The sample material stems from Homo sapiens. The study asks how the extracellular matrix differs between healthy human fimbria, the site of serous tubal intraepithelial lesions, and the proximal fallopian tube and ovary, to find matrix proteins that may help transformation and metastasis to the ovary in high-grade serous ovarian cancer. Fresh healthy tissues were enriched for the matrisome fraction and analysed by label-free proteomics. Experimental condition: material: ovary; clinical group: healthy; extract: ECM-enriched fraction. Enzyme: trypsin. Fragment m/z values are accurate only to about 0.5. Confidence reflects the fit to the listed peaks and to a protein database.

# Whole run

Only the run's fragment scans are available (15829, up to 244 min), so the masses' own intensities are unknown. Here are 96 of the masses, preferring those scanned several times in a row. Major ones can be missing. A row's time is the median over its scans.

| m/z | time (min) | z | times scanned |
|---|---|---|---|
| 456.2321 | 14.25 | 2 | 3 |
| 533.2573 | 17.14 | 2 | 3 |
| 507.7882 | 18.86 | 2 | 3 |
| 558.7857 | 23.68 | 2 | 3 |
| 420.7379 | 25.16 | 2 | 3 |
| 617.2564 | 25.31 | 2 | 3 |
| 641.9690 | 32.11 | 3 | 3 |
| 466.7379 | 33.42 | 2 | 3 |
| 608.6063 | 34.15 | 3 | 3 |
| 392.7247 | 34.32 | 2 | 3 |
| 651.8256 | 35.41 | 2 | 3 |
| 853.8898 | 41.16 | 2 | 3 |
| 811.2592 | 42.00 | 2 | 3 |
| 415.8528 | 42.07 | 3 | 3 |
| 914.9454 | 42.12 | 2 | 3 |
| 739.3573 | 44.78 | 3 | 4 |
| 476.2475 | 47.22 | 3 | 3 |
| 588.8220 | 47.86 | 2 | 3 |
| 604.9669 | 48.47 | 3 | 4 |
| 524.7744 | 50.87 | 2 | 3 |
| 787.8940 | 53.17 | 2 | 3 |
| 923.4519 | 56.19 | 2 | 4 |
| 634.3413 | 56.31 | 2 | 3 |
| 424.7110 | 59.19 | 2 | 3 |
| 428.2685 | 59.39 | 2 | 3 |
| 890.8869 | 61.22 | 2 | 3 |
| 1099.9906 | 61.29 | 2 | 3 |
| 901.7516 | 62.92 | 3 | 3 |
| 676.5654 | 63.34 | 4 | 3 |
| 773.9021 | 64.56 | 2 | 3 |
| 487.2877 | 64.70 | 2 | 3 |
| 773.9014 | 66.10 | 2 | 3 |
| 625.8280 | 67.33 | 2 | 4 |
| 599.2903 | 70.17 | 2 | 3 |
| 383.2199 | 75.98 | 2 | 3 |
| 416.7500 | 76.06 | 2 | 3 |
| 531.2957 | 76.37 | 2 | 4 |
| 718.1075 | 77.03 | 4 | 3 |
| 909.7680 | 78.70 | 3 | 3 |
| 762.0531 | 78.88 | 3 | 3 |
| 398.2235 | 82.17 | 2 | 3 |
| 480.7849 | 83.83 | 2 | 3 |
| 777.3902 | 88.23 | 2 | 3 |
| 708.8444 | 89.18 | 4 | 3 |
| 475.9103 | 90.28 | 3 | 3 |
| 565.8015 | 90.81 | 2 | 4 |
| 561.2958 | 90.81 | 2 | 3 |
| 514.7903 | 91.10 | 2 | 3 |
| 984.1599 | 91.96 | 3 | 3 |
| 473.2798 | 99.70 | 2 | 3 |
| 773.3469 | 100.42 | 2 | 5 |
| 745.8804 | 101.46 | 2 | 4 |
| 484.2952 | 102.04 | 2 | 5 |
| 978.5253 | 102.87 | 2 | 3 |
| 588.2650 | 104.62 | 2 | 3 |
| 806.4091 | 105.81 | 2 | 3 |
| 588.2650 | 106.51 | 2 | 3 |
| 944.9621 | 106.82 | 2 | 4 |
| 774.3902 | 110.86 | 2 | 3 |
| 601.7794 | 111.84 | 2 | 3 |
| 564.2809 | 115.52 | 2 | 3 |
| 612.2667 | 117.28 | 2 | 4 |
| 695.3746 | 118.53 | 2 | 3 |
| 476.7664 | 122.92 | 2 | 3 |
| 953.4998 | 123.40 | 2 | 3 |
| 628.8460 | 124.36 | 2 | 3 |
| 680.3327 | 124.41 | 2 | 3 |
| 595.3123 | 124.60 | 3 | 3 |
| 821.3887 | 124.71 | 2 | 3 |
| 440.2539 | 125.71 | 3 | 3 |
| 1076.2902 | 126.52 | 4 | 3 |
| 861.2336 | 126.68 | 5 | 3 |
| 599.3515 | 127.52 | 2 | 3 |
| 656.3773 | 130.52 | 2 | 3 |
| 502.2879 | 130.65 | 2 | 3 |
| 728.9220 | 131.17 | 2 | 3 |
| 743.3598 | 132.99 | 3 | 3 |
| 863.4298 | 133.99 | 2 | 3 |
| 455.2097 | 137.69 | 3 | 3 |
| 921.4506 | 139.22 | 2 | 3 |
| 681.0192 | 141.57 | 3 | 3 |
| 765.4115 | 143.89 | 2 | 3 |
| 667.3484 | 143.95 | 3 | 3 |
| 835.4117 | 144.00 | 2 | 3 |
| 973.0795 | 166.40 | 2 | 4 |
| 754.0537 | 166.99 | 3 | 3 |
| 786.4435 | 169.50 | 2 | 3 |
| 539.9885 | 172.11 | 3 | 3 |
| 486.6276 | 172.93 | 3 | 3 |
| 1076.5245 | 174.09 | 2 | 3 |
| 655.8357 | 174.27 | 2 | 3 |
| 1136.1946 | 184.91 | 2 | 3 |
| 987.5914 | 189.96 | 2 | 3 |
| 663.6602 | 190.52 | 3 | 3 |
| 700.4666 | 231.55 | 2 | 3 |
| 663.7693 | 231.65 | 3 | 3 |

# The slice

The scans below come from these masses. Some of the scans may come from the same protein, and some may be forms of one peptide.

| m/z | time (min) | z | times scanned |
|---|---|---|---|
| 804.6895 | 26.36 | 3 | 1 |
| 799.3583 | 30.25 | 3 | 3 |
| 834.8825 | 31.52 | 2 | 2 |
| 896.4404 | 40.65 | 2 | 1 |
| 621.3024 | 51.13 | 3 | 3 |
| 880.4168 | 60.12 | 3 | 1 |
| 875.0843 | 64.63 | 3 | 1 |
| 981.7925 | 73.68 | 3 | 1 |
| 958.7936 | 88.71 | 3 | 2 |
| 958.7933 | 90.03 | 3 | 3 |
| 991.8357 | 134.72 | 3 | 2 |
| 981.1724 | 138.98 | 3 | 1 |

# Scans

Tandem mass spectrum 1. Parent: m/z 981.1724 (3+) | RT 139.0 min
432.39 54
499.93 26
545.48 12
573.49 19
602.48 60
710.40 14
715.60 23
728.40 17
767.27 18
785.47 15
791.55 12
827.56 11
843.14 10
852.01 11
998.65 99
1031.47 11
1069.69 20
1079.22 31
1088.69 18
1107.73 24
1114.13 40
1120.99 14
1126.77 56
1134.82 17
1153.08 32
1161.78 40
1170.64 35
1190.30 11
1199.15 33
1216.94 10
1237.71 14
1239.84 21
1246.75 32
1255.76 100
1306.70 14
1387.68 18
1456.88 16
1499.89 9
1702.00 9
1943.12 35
Marked peaks: 432.39 [y4+] | 499.93 [y10++] | 545.48 [y5+] | 602.48 [y6+] | 710.40 [b9-H2O+] | 715.60 [y7+] | 728.40 [b9+] | 767.27 [b18++] | 785.47 [b10+] | 843.14 [b20-H2O++] | 852.01 [b20++] | 998.65 [y10+] | 1069.69 [y11+] | 1079.22 [y23++] | 1107.73 [y24++] | 1114.13 [b26++] | 1126.77 [y12+] | 1161.78 [b27-H2O++] | 1170.64 [b27++] | 1190.30 [b28-H2O++] | 1199.15 [b28++] | 1239.84 [y13+] | 1246.75 [b29-H2O++] | 1255.76 [b29++]
Ranking:
1. GPSGEAGTAGPP[Oxidation]GTPGPQGLLGAP[Oxidation]GILGLP[Oxidation]GSR: 25%
2. GPSGEAGTAGPPGTP[Oxidation]GPQGLLGAP[Oxidation]GILGLP[Oxidation]GSR: 10%

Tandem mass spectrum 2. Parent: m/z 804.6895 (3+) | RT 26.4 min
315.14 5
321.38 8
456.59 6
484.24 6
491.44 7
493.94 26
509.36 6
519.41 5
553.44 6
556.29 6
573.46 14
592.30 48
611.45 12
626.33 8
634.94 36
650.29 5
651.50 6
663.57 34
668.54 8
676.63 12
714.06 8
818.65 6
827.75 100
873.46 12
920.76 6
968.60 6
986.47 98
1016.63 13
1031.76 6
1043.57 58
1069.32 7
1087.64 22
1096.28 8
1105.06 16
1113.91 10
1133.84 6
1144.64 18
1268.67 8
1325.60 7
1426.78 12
Marked peaks: 315.14 [y3-H2O+] | 493.94 [y10++] | 519.41 [y5+] | 556.29 [b6-NH3+] | 573.46 [b6+] | 634.94 [y13++] | 663.57 [y14++] | 676.63 [b15-H2O++] | 714.06 [b16++ or y23+++] | 827.75 [y18++] | 873.46 [y9+] | 920.76 [y20++] | 968.60 [y10-H2O+] | 986.47 [y10+] | 1016.63 [b11+] | 1031.76 [b23-H2O++] | 1043.57 [y11+] | 1087.64 [b12+] | 1096.28 [b24-H2O++] | 1113.91 [y24++] | 1133.84 [b25++] | 1144.64 [b13+] | 1268.67 [y13+] | 1325.60 [y14+] | 1426.78 [b16+]
Ranking:
1. GESGNKGEP[Oxidation]GSAGPQGP[Oxidation]P[Oxidation]GPSGEEGK: 55%
2. GESGNKGEP[Oxidation]GSAGPQGPP[Oxidation]GP[Oxidation]SGEEGK: 15%

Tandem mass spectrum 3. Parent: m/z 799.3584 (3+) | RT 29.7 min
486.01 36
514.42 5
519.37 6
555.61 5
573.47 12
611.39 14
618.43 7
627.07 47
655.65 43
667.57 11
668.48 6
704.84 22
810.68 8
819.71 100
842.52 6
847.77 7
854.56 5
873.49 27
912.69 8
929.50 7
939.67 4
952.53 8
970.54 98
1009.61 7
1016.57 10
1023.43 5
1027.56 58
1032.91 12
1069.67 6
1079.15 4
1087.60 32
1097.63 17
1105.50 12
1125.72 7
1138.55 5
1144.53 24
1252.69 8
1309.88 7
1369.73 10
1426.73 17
Marked peaks: 486.01 [y10++] | 514.42 [y11++] | 519.37 [y5+] | 627.07 [y13++] | 655.65 [y14++] | 704.84 [b16-H2O++] | 819.71 [y18++] | 854.56 [b9-H2O+] | 873.49 [y9+] | 912.69 [y20++] | 929.50 [b10+] | 939.67 [b21++] | 952.53 [y10-H2O+] | 970.54 [y10+] | 1009.61 [y11-H2O+] | 1016.57 [b11+] | 1027.56 [y11+] | 1032.91 [b23++] | 1069.67 [b12-H2O+] | 1087.60 [b12+] | 1105.50 [y24++] | 1125.72 [b25++] | 1138.55 [y12-NH3+] | 1144.53 [b13+] | 1252.69 [y13+] | 1309.88 [y14+] | 1369.73 [b15+] | 1426.73 [b16+]
Ranking:
1. GESGNKGEP[Oxidation]GSAGPQGPP[Oxidation]GPSGEEGK: 70%
2. GESGNKGEP[Oxidation]GSAGPQGPPGP[Oxidation]SGEEGK: 5%

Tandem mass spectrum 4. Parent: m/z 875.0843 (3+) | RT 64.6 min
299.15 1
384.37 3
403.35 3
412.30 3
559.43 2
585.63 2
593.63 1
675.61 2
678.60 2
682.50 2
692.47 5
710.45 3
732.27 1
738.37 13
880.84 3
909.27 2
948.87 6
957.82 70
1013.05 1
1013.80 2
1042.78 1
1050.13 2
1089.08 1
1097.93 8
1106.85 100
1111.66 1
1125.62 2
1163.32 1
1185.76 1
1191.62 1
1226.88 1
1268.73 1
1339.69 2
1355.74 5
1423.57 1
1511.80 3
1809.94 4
Marked peaks: 384.37 [a5+] | 403.35 [y5+] | 412.30 [b5+] | 678.60 [y15++] | 692.47 [b8-H2O+] | 710.45 [b8+] | 880.84 [y19++] | 957.82 [y21++] | 1097.93 [y24-H2O++ or y24-NH3++] | 1106.85 [y24++] | 1268.73 [b14+] | 1355.74 [y15+]
Ranking:
1. GLAGLP[Oxidation]GQPGPP[Oxidation]GHP[Oxidation]GPP[Oxidation]GEP[Oxidation]GTDGAAGK: 20%
2. GLAGLP[Oxidation]GQP[Oxidation]GPPGHP[Oxidation]GPP[Oxidation]GEP[Oxidation]GTDGAAGK: 5%

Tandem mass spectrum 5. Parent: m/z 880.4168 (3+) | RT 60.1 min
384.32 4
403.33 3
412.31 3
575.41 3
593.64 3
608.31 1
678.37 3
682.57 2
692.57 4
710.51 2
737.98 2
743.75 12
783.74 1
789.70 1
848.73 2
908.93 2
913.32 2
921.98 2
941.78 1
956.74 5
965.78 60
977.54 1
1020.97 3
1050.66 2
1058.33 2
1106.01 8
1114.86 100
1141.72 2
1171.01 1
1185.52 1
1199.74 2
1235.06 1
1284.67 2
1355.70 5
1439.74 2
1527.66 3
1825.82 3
Marked peaks: 384.32 [a5+] | 403.33 [y5+] | 412.31 [b5+] | 593.64 [y13++] | 678.37 [y15++] | 692.57 [b8-H2O+] | 710.51 [b8+] | 743.75 [y24+++] | 956.74 [y21-H2O++] | 965.78 [y21++] | 977.54 [b11+] | 1058.33 [y23++] | 1114.86 [y24++] | 1199.74 [y26++] | 1284.67 [b14+] | 1355.70 [y15+]
Ranking:
1. GLAGLP[Oxidation]GQP[Oxidation]GPP[Oxidation]GHP[Oxidation]GPP[Oxidation]GEP[Oxidation]GTDGAAGK: 35%

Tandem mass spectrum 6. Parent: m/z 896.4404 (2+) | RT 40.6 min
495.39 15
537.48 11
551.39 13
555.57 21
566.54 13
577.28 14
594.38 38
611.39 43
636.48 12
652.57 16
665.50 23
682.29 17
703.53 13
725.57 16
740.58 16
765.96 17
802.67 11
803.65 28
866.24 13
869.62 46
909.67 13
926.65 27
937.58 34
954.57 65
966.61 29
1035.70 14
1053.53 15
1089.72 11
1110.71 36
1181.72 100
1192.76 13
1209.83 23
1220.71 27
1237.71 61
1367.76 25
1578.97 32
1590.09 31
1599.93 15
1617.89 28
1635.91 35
Marked peaks: 537.48 [y5-H2O+] | 555.57 [y5+] | 594.38 [b6-NH3+ or y6-H2O+] | 611.39 [b6+] | 665.50 [b7-NH3+] | 725.57 [y7+] | 937.58 [b11-NH3+] | 954.57 [b11+] | 966.61 [y10+] | 1035.70 [y11-H2O+] | 1053.53 [y11+] | 1110.71 [y12+] | 1181.72 [y13+] | 1220.71 [b14-NH3+] | 1237.71 [b14+] | 1367.76 [y15+] | 1578.97 [y17+] | 1599.93 [b18-H2O+] | 1617.89 [b18+] | 1635.91 [y18+]
Ranking:
1. RGPNGEAGSAGP[Oxidation]P[Oxidation]GPP[Oxidation]GLR: 70%

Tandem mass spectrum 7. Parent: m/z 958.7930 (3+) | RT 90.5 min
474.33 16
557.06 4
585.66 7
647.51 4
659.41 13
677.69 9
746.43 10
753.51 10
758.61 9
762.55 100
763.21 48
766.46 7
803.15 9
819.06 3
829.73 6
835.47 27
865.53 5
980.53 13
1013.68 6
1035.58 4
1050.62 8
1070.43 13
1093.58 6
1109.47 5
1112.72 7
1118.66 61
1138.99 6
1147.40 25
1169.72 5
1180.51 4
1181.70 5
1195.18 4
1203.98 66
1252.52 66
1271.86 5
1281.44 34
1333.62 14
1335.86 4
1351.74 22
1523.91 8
Marked peaks: 474.33 [y4+] | 557.06 [y11++] | 585.66 [y12++] | 659.41 [y6+] | 677.69 [y14++] | 746.43 [y23+++] | 753.51 [y16-H2O++] | 758.61 [y7+] | 762.55 [y16++] | 803.15 [y25+++] | 819.06 [y17++] | 835.47 [y26+++] | 1013.68 [y21++] | 1035.58 [b11-H2O+] | 1070.43 [y22++] | 1112.72 [y11+] | 1118.66 [y23++] | 1147.40 [y24++] | 1169.72 [y12+] | 1181.70 [b12+] | 1203.98 [y25++] | 1252.52 [y26++] | 1271.86 [y27-H2O++] | 1351.74 [b14+] | 1523.91 [y16+]
Ranking:
1. GEQGPP[Oxidation]GPP[Oxidation]GFQGLP[Oxidation]GPSGPAGEVGKP[Oxidation]GER: 35%

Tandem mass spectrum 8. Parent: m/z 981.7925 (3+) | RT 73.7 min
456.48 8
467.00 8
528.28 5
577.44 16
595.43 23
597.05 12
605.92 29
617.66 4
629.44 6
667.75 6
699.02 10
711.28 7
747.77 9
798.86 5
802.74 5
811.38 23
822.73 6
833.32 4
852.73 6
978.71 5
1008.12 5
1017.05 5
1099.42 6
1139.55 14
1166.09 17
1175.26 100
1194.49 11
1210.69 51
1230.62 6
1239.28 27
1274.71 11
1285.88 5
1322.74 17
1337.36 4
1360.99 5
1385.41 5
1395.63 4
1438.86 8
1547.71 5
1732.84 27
Marked peaks: 456.48 [y10++] | 528.28 [y6+] | 577.44 [b8-H2O+] | 595.43 [b8+] | 605.92 [y13++] | 629.44 [y7+] | 699.02 [y15++] | 811.38 [y18++] | 1008.12 [b23-H2O++] | 1017.05 [b23++] | 1166.09 [y25-H2O++] | 1175.26 [y25++] | 1210.69 [y13+] | 1239.28 [y27++] | 1274.71 [y28++] | 1285.88 [b29++] | 1322.74 [b15+] | 1385.41 [b32++] | 1732.84 [y19-NH3+]
Ranking:
1. GPP[Oxidation]GAAGAP[Oxidation]GPQGFQGPAGEP[Oxidation]GEPGQTGPAGAR: 30%

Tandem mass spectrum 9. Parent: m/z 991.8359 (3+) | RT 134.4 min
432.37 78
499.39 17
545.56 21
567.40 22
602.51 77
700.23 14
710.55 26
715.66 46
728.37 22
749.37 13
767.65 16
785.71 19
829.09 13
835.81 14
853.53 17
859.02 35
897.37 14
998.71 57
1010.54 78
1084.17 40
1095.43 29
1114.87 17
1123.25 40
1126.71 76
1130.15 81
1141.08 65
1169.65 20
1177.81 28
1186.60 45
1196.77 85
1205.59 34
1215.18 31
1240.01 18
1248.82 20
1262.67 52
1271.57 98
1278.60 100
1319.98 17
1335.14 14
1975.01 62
Marked peaks: 432.37 [y4+] | 499.39 [b6+] | 545.56 [y5+] | 602.51 [y6+] | 715.66 [y7+] | 728.37 [b9+] | 859.02 [b20-H2O++] | 998.71 [y10+] | 1095.43 [y23++] | 1114.87 [y24-H2O++] | 1126.71 [y12+] | 1130.15 [b26++] | 1169.65 [b14+] | 1177.81 [b27-H2O++] | 1186.60 [b27++] | 1215.18 [b28++] | 1240.01 [y13+] | 1262.67 [b29-H2O++] | 1271.57 [b29++]
Ranking:
1. GPSGEAGTAGP[Oxidation]P[Oxidation]GTP[Oxidation]GPQGLLGAP[Oxidation]GILGLP[Oxidation]GSR: 30%
2. GPSGEAGTAGPP[Oxidation]GTP[Oxidation]GP[Oxidation]QGLLGAP[Oxidation]GILGLP[Oxidation]GSR: 5%

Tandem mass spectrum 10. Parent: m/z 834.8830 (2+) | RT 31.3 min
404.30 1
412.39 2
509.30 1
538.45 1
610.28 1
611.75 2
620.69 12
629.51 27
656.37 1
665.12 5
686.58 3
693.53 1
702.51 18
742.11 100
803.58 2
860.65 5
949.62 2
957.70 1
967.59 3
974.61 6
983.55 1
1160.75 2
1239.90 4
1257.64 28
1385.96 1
Marked peaks: 404.30 [y4+] | 412.39 [b5+] | 620.69 [y13-H2O++] | 629.51 [y13++] | 665.12 [y14++] | 702.51 [y7+] | 742.11 [y16++] | 803.58 [y8+] | 860.65 [y9+] | 949.62 [b11-H2O+] | 967.59 [b11+] | 974.61 [y10+] | 1160.75 [y12+] | 1239.90 [y13-H2O+] | 1257.64 [y13+]
Ranking:
1. GEPGAPGENGTP[Oxidation]GQTGAR: 70%

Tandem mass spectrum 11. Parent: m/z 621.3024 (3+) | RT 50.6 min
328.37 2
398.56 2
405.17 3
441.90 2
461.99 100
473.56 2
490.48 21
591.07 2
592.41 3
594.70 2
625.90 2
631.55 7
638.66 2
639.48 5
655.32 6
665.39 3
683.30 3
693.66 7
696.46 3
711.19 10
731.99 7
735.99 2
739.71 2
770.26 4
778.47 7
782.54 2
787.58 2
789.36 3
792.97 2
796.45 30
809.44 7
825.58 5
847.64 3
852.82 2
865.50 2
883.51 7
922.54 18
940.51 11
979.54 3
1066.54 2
Marked peaks: 461.99 [y10++] | 490.48 [y11++] | 639.48 [y7+] | 655.32 [a8+] | 665.39 [b8-H2O+] | 683.30 [b8+] | 696.46 [y8+] | 711.19 [y16++] | 778.47 [b9-H2O+] | 796.45 [b9+] | 809.44 [y9+] | 865.50 [b10-H2O+] | 883.51 [b10+] | 922.54 [y10+] | 940.51 [b11+] | 979.54 [y11+] | 1066.54 [y12+]
Ranking:
1. TGP[Oxidation]P[Oxidation]GPSGISGP[Oxidation]P[Oxidation]GPP[Oxidation]GPAGK: 40%
2. TGPP[Oxidation]GP[Oxidation]SGISGP[Oxidation]P[Oxidation]GPP[Oxidation]GPAGK: 5%
3. TGP[Oxidation]P[Oxidation]GPSGISGPP[Oxidation]GPP[Oxidation]GP[Oxidation]AGK: 5%
4. TGP[Oxidation]P[Oxidation]GPSGISGPP[Oxidation]GP[Oxidation]P[Oxidation]GPAGK: 5%

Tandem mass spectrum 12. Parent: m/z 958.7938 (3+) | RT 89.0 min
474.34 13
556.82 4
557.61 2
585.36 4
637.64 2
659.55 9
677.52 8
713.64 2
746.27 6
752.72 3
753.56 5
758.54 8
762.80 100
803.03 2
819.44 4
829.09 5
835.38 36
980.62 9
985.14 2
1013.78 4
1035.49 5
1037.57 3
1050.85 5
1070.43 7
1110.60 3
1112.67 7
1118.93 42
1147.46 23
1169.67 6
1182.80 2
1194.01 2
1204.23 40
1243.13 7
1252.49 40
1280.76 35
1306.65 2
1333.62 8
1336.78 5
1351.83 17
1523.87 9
Marked peaks: 474.34 [y4+] | 556.82 [y11++] | 659.55 [y6+] | 677.52 [y14++] | 753.56 [y16-H2O++] | 758.54 [y7+] | 762.80 [y16++] | 835.38 [y26+++] | 985.14 [y20++] | 1013.78 [y21++] | 1035.49 [b11-H2O+] | 1070.43 [y22++] | 1112.67 [y11+] | 1118.93 [y23++] | 1147.46 [y24++] | 1169.67 [y12+] | 1252.49 [y26++] | 1280.76 [y27++] | 1333.62 [b14-H2O+] | 1336.78 [y14-NH3+] | 1351.83 [b14+] | 1523.87 [y16+]
Ranking:
1. GEQGPP[Oxidation]GPP[Oxidation]GFQGLP[Oxidation]GPSGPAGEVGKP[Oxidation]GER: 35%

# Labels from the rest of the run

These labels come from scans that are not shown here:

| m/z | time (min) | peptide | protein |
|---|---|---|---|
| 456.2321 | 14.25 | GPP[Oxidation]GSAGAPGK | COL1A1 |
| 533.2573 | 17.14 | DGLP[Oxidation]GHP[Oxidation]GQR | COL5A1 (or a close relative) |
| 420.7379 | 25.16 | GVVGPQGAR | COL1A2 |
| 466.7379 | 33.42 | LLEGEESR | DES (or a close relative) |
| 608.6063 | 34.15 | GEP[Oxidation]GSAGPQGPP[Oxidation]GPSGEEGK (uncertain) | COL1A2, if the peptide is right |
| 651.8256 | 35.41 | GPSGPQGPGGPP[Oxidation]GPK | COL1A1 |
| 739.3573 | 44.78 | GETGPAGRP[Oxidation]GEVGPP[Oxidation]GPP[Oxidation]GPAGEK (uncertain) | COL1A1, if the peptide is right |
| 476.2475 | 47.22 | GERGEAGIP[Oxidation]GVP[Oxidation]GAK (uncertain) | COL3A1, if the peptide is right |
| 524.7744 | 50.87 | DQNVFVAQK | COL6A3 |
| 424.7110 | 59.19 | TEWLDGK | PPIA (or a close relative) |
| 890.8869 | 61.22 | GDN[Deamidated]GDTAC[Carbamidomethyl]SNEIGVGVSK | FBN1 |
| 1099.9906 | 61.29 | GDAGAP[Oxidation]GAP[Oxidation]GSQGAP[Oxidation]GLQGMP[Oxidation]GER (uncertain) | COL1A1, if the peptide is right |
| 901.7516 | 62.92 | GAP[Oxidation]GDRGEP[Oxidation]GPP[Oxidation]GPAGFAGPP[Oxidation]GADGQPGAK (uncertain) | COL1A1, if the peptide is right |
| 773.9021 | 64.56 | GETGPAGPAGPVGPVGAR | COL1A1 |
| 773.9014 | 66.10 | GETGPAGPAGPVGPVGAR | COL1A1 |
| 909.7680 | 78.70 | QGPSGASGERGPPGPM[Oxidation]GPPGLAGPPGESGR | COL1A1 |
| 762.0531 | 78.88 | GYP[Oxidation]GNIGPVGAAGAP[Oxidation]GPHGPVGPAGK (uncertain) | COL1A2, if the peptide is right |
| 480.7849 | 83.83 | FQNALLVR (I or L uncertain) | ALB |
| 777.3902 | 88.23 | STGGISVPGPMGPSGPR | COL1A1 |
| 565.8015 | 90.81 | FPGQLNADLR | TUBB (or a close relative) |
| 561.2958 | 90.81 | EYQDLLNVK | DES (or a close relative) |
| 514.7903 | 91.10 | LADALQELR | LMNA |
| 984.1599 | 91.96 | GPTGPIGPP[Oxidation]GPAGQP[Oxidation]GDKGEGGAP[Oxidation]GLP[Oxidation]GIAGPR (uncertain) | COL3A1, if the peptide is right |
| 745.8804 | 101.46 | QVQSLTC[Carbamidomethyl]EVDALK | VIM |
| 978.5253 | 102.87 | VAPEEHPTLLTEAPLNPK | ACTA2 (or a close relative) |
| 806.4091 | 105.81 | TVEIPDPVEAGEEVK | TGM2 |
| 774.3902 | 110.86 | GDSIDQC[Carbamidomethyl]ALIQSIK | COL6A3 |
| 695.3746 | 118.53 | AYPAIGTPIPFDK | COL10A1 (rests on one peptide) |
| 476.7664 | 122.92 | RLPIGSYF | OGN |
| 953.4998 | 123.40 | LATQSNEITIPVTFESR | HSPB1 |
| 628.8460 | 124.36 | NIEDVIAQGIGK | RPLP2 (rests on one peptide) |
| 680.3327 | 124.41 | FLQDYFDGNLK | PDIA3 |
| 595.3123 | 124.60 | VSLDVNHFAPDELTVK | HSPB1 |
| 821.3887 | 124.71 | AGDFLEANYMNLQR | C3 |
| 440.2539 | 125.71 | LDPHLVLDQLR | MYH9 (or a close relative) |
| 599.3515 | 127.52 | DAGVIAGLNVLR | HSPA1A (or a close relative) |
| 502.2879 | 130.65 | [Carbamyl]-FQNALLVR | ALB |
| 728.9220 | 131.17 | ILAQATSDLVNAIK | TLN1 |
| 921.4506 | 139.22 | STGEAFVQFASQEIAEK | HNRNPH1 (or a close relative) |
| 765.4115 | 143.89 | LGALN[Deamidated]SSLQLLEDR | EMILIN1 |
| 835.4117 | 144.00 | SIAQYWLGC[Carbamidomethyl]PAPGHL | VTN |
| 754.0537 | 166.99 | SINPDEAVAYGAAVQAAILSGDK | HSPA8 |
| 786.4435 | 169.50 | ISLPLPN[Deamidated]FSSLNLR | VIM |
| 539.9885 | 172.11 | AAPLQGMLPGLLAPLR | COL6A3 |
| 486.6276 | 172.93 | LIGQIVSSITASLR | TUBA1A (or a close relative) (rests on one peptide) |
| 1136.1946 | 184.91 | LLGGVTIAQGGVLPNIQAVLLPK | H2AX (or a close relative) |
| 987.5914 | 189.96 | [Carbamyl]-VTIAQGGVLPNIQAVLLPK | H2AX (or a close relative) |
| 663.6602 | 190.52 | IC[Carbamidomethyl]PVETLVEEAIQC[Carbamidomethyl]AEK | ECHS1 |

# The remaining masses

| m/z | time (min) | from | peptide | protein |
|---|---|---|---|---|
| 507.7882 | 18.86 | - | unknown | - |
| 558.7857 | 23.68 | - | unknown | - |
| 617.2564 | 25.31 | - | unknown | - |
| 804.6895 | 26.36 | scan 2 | GESGNKGEP[Oxidation]GSAGPQGP[Oxidation]P[Oxidation]GPSGEEGK (uncertain) | COL1A2, if the peptide is right |
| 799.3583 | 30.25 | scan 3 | GESGNKGEP[Oxidation]GSAGPQGPP[Oxidation]GPSGEEGK (uncertain) | COL1A2, if the peptide is right |
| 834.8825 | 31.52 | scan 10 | GEPGAPGENGTP[Oxidation]GQTGAR (uncertain) | COL1A2, if the peptide is right |
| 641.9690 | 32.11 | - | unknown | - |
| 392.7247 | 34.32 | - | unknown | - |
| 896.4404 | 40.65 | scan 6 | RGPNGEAGSAGP[Oxidation]P[Oxidation]GPP[Oxidation]GLR (uncertain) | COL1A2, if the peptide is right |
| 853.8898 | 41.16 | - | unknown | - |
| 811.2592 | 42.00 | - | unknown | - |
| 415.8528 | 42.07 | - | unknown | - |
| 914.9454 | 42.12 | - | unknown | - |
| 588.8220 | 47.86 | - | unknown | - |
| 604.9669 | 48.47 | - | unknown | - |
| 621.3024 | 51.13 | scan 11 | TGP[Oxidation]P[Oxidation]GPSGISGP[Oxidation]P[Oxidation]GPP[Oxidation]GPAGK (only a guess) | COL1A2, if the peptide is right |
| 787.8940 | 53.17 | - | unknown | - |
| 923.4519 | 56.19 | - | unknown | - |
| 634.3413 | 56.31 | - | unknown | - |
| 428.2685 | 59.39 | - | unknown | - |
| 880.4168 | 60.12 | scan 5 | GLAGLP[Oxidation]GQP[Oxidation]GPP[Oxidation]GHP[Oxidation]GPP[Oxidation]GEP[Oxidation]GTDGAAGK (only a guess) | COL16A1, if the peptide is right |
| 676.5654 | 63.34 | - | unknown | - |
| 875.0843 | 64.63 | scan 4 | GLAGLP[Oxidation]GQPGPP[Oxidation]GHP[Oxidation]GPP[Oxidation]GEP[Oxidation]GTDGAAGK (only a guess) | COL16A1, if the peptide is right |
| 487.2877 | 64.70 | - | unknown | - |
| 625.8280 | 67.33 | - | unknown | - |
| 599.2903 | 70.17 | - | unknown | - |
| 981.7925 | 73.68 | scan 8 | GPP[Oxidation]GAAGAP[Oxidation]GPQGFQGPAGEP[Oxidation]GEPGQTGPAGAR (only a guess) | COL1A2, if the peptide is right |
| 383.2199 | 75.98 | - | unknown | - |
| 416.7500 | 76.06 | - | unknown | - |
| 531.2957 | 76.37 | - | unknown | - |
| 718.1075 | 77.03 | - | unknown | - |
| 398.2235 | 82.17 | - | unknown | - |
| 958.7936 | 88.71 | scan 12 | GEQGPP[Oxidation]GPP[Oxidation]GFQGLP[Oxidation]GPSGPAGEVGKP[Oxidation]GER (only a guess) | COL1A2, if the peptide is right |
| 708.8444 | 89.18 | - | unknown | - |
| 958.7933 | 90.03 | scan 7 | GEQGPP[Oxidation]GPP[Oxidation]GFQGLP[Oxidation]GPSGPAGEVGKP[Oxidation]GER (only a guess) | COL1A2, if the peptide is right |
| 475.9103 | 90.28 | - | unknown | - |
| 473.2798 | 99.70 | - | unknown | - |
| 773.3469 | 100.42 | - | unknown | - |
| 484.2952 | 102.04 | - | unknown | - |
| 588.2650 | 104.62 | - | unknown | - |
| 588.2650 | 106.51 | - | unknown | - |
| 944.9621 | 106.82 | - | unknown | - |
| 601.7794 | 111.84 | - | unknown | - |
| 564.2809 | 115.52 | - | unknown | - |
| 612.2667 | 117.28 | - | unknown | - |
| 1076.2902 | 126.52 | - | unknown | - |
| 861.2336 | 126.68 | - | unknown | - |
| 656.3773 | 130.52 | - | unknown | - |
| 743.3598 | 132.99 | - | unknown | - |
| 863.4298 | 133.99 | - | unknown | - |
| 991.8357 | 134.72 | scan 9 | GPSGEAGTAGP[Oxidation]P[Oxidation]GTP[Oxidation]GPQGLLGAP[Oxidation]GILGLP[Oxidation]GSR (only a guess) | COL1A2, if the peptide is right |
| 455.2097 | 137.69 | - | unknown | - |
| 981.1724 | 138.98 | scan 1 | GPSGEAGTAGPP[Oxidation]GTPGPQGLLGAP[Oxidation]GILGLP[Oxidation]GSR (only a guess) | COL1A2, if the peptide is right |
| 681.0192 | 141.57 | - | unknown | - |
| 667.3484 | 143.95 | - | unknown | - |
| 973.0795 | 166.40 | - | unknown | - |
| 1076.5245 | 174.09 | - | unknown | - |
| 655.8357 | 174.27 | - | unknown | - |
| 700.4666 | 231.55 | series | probably an ethoxylated polymer, one of a series with steps of C2H4O | - |
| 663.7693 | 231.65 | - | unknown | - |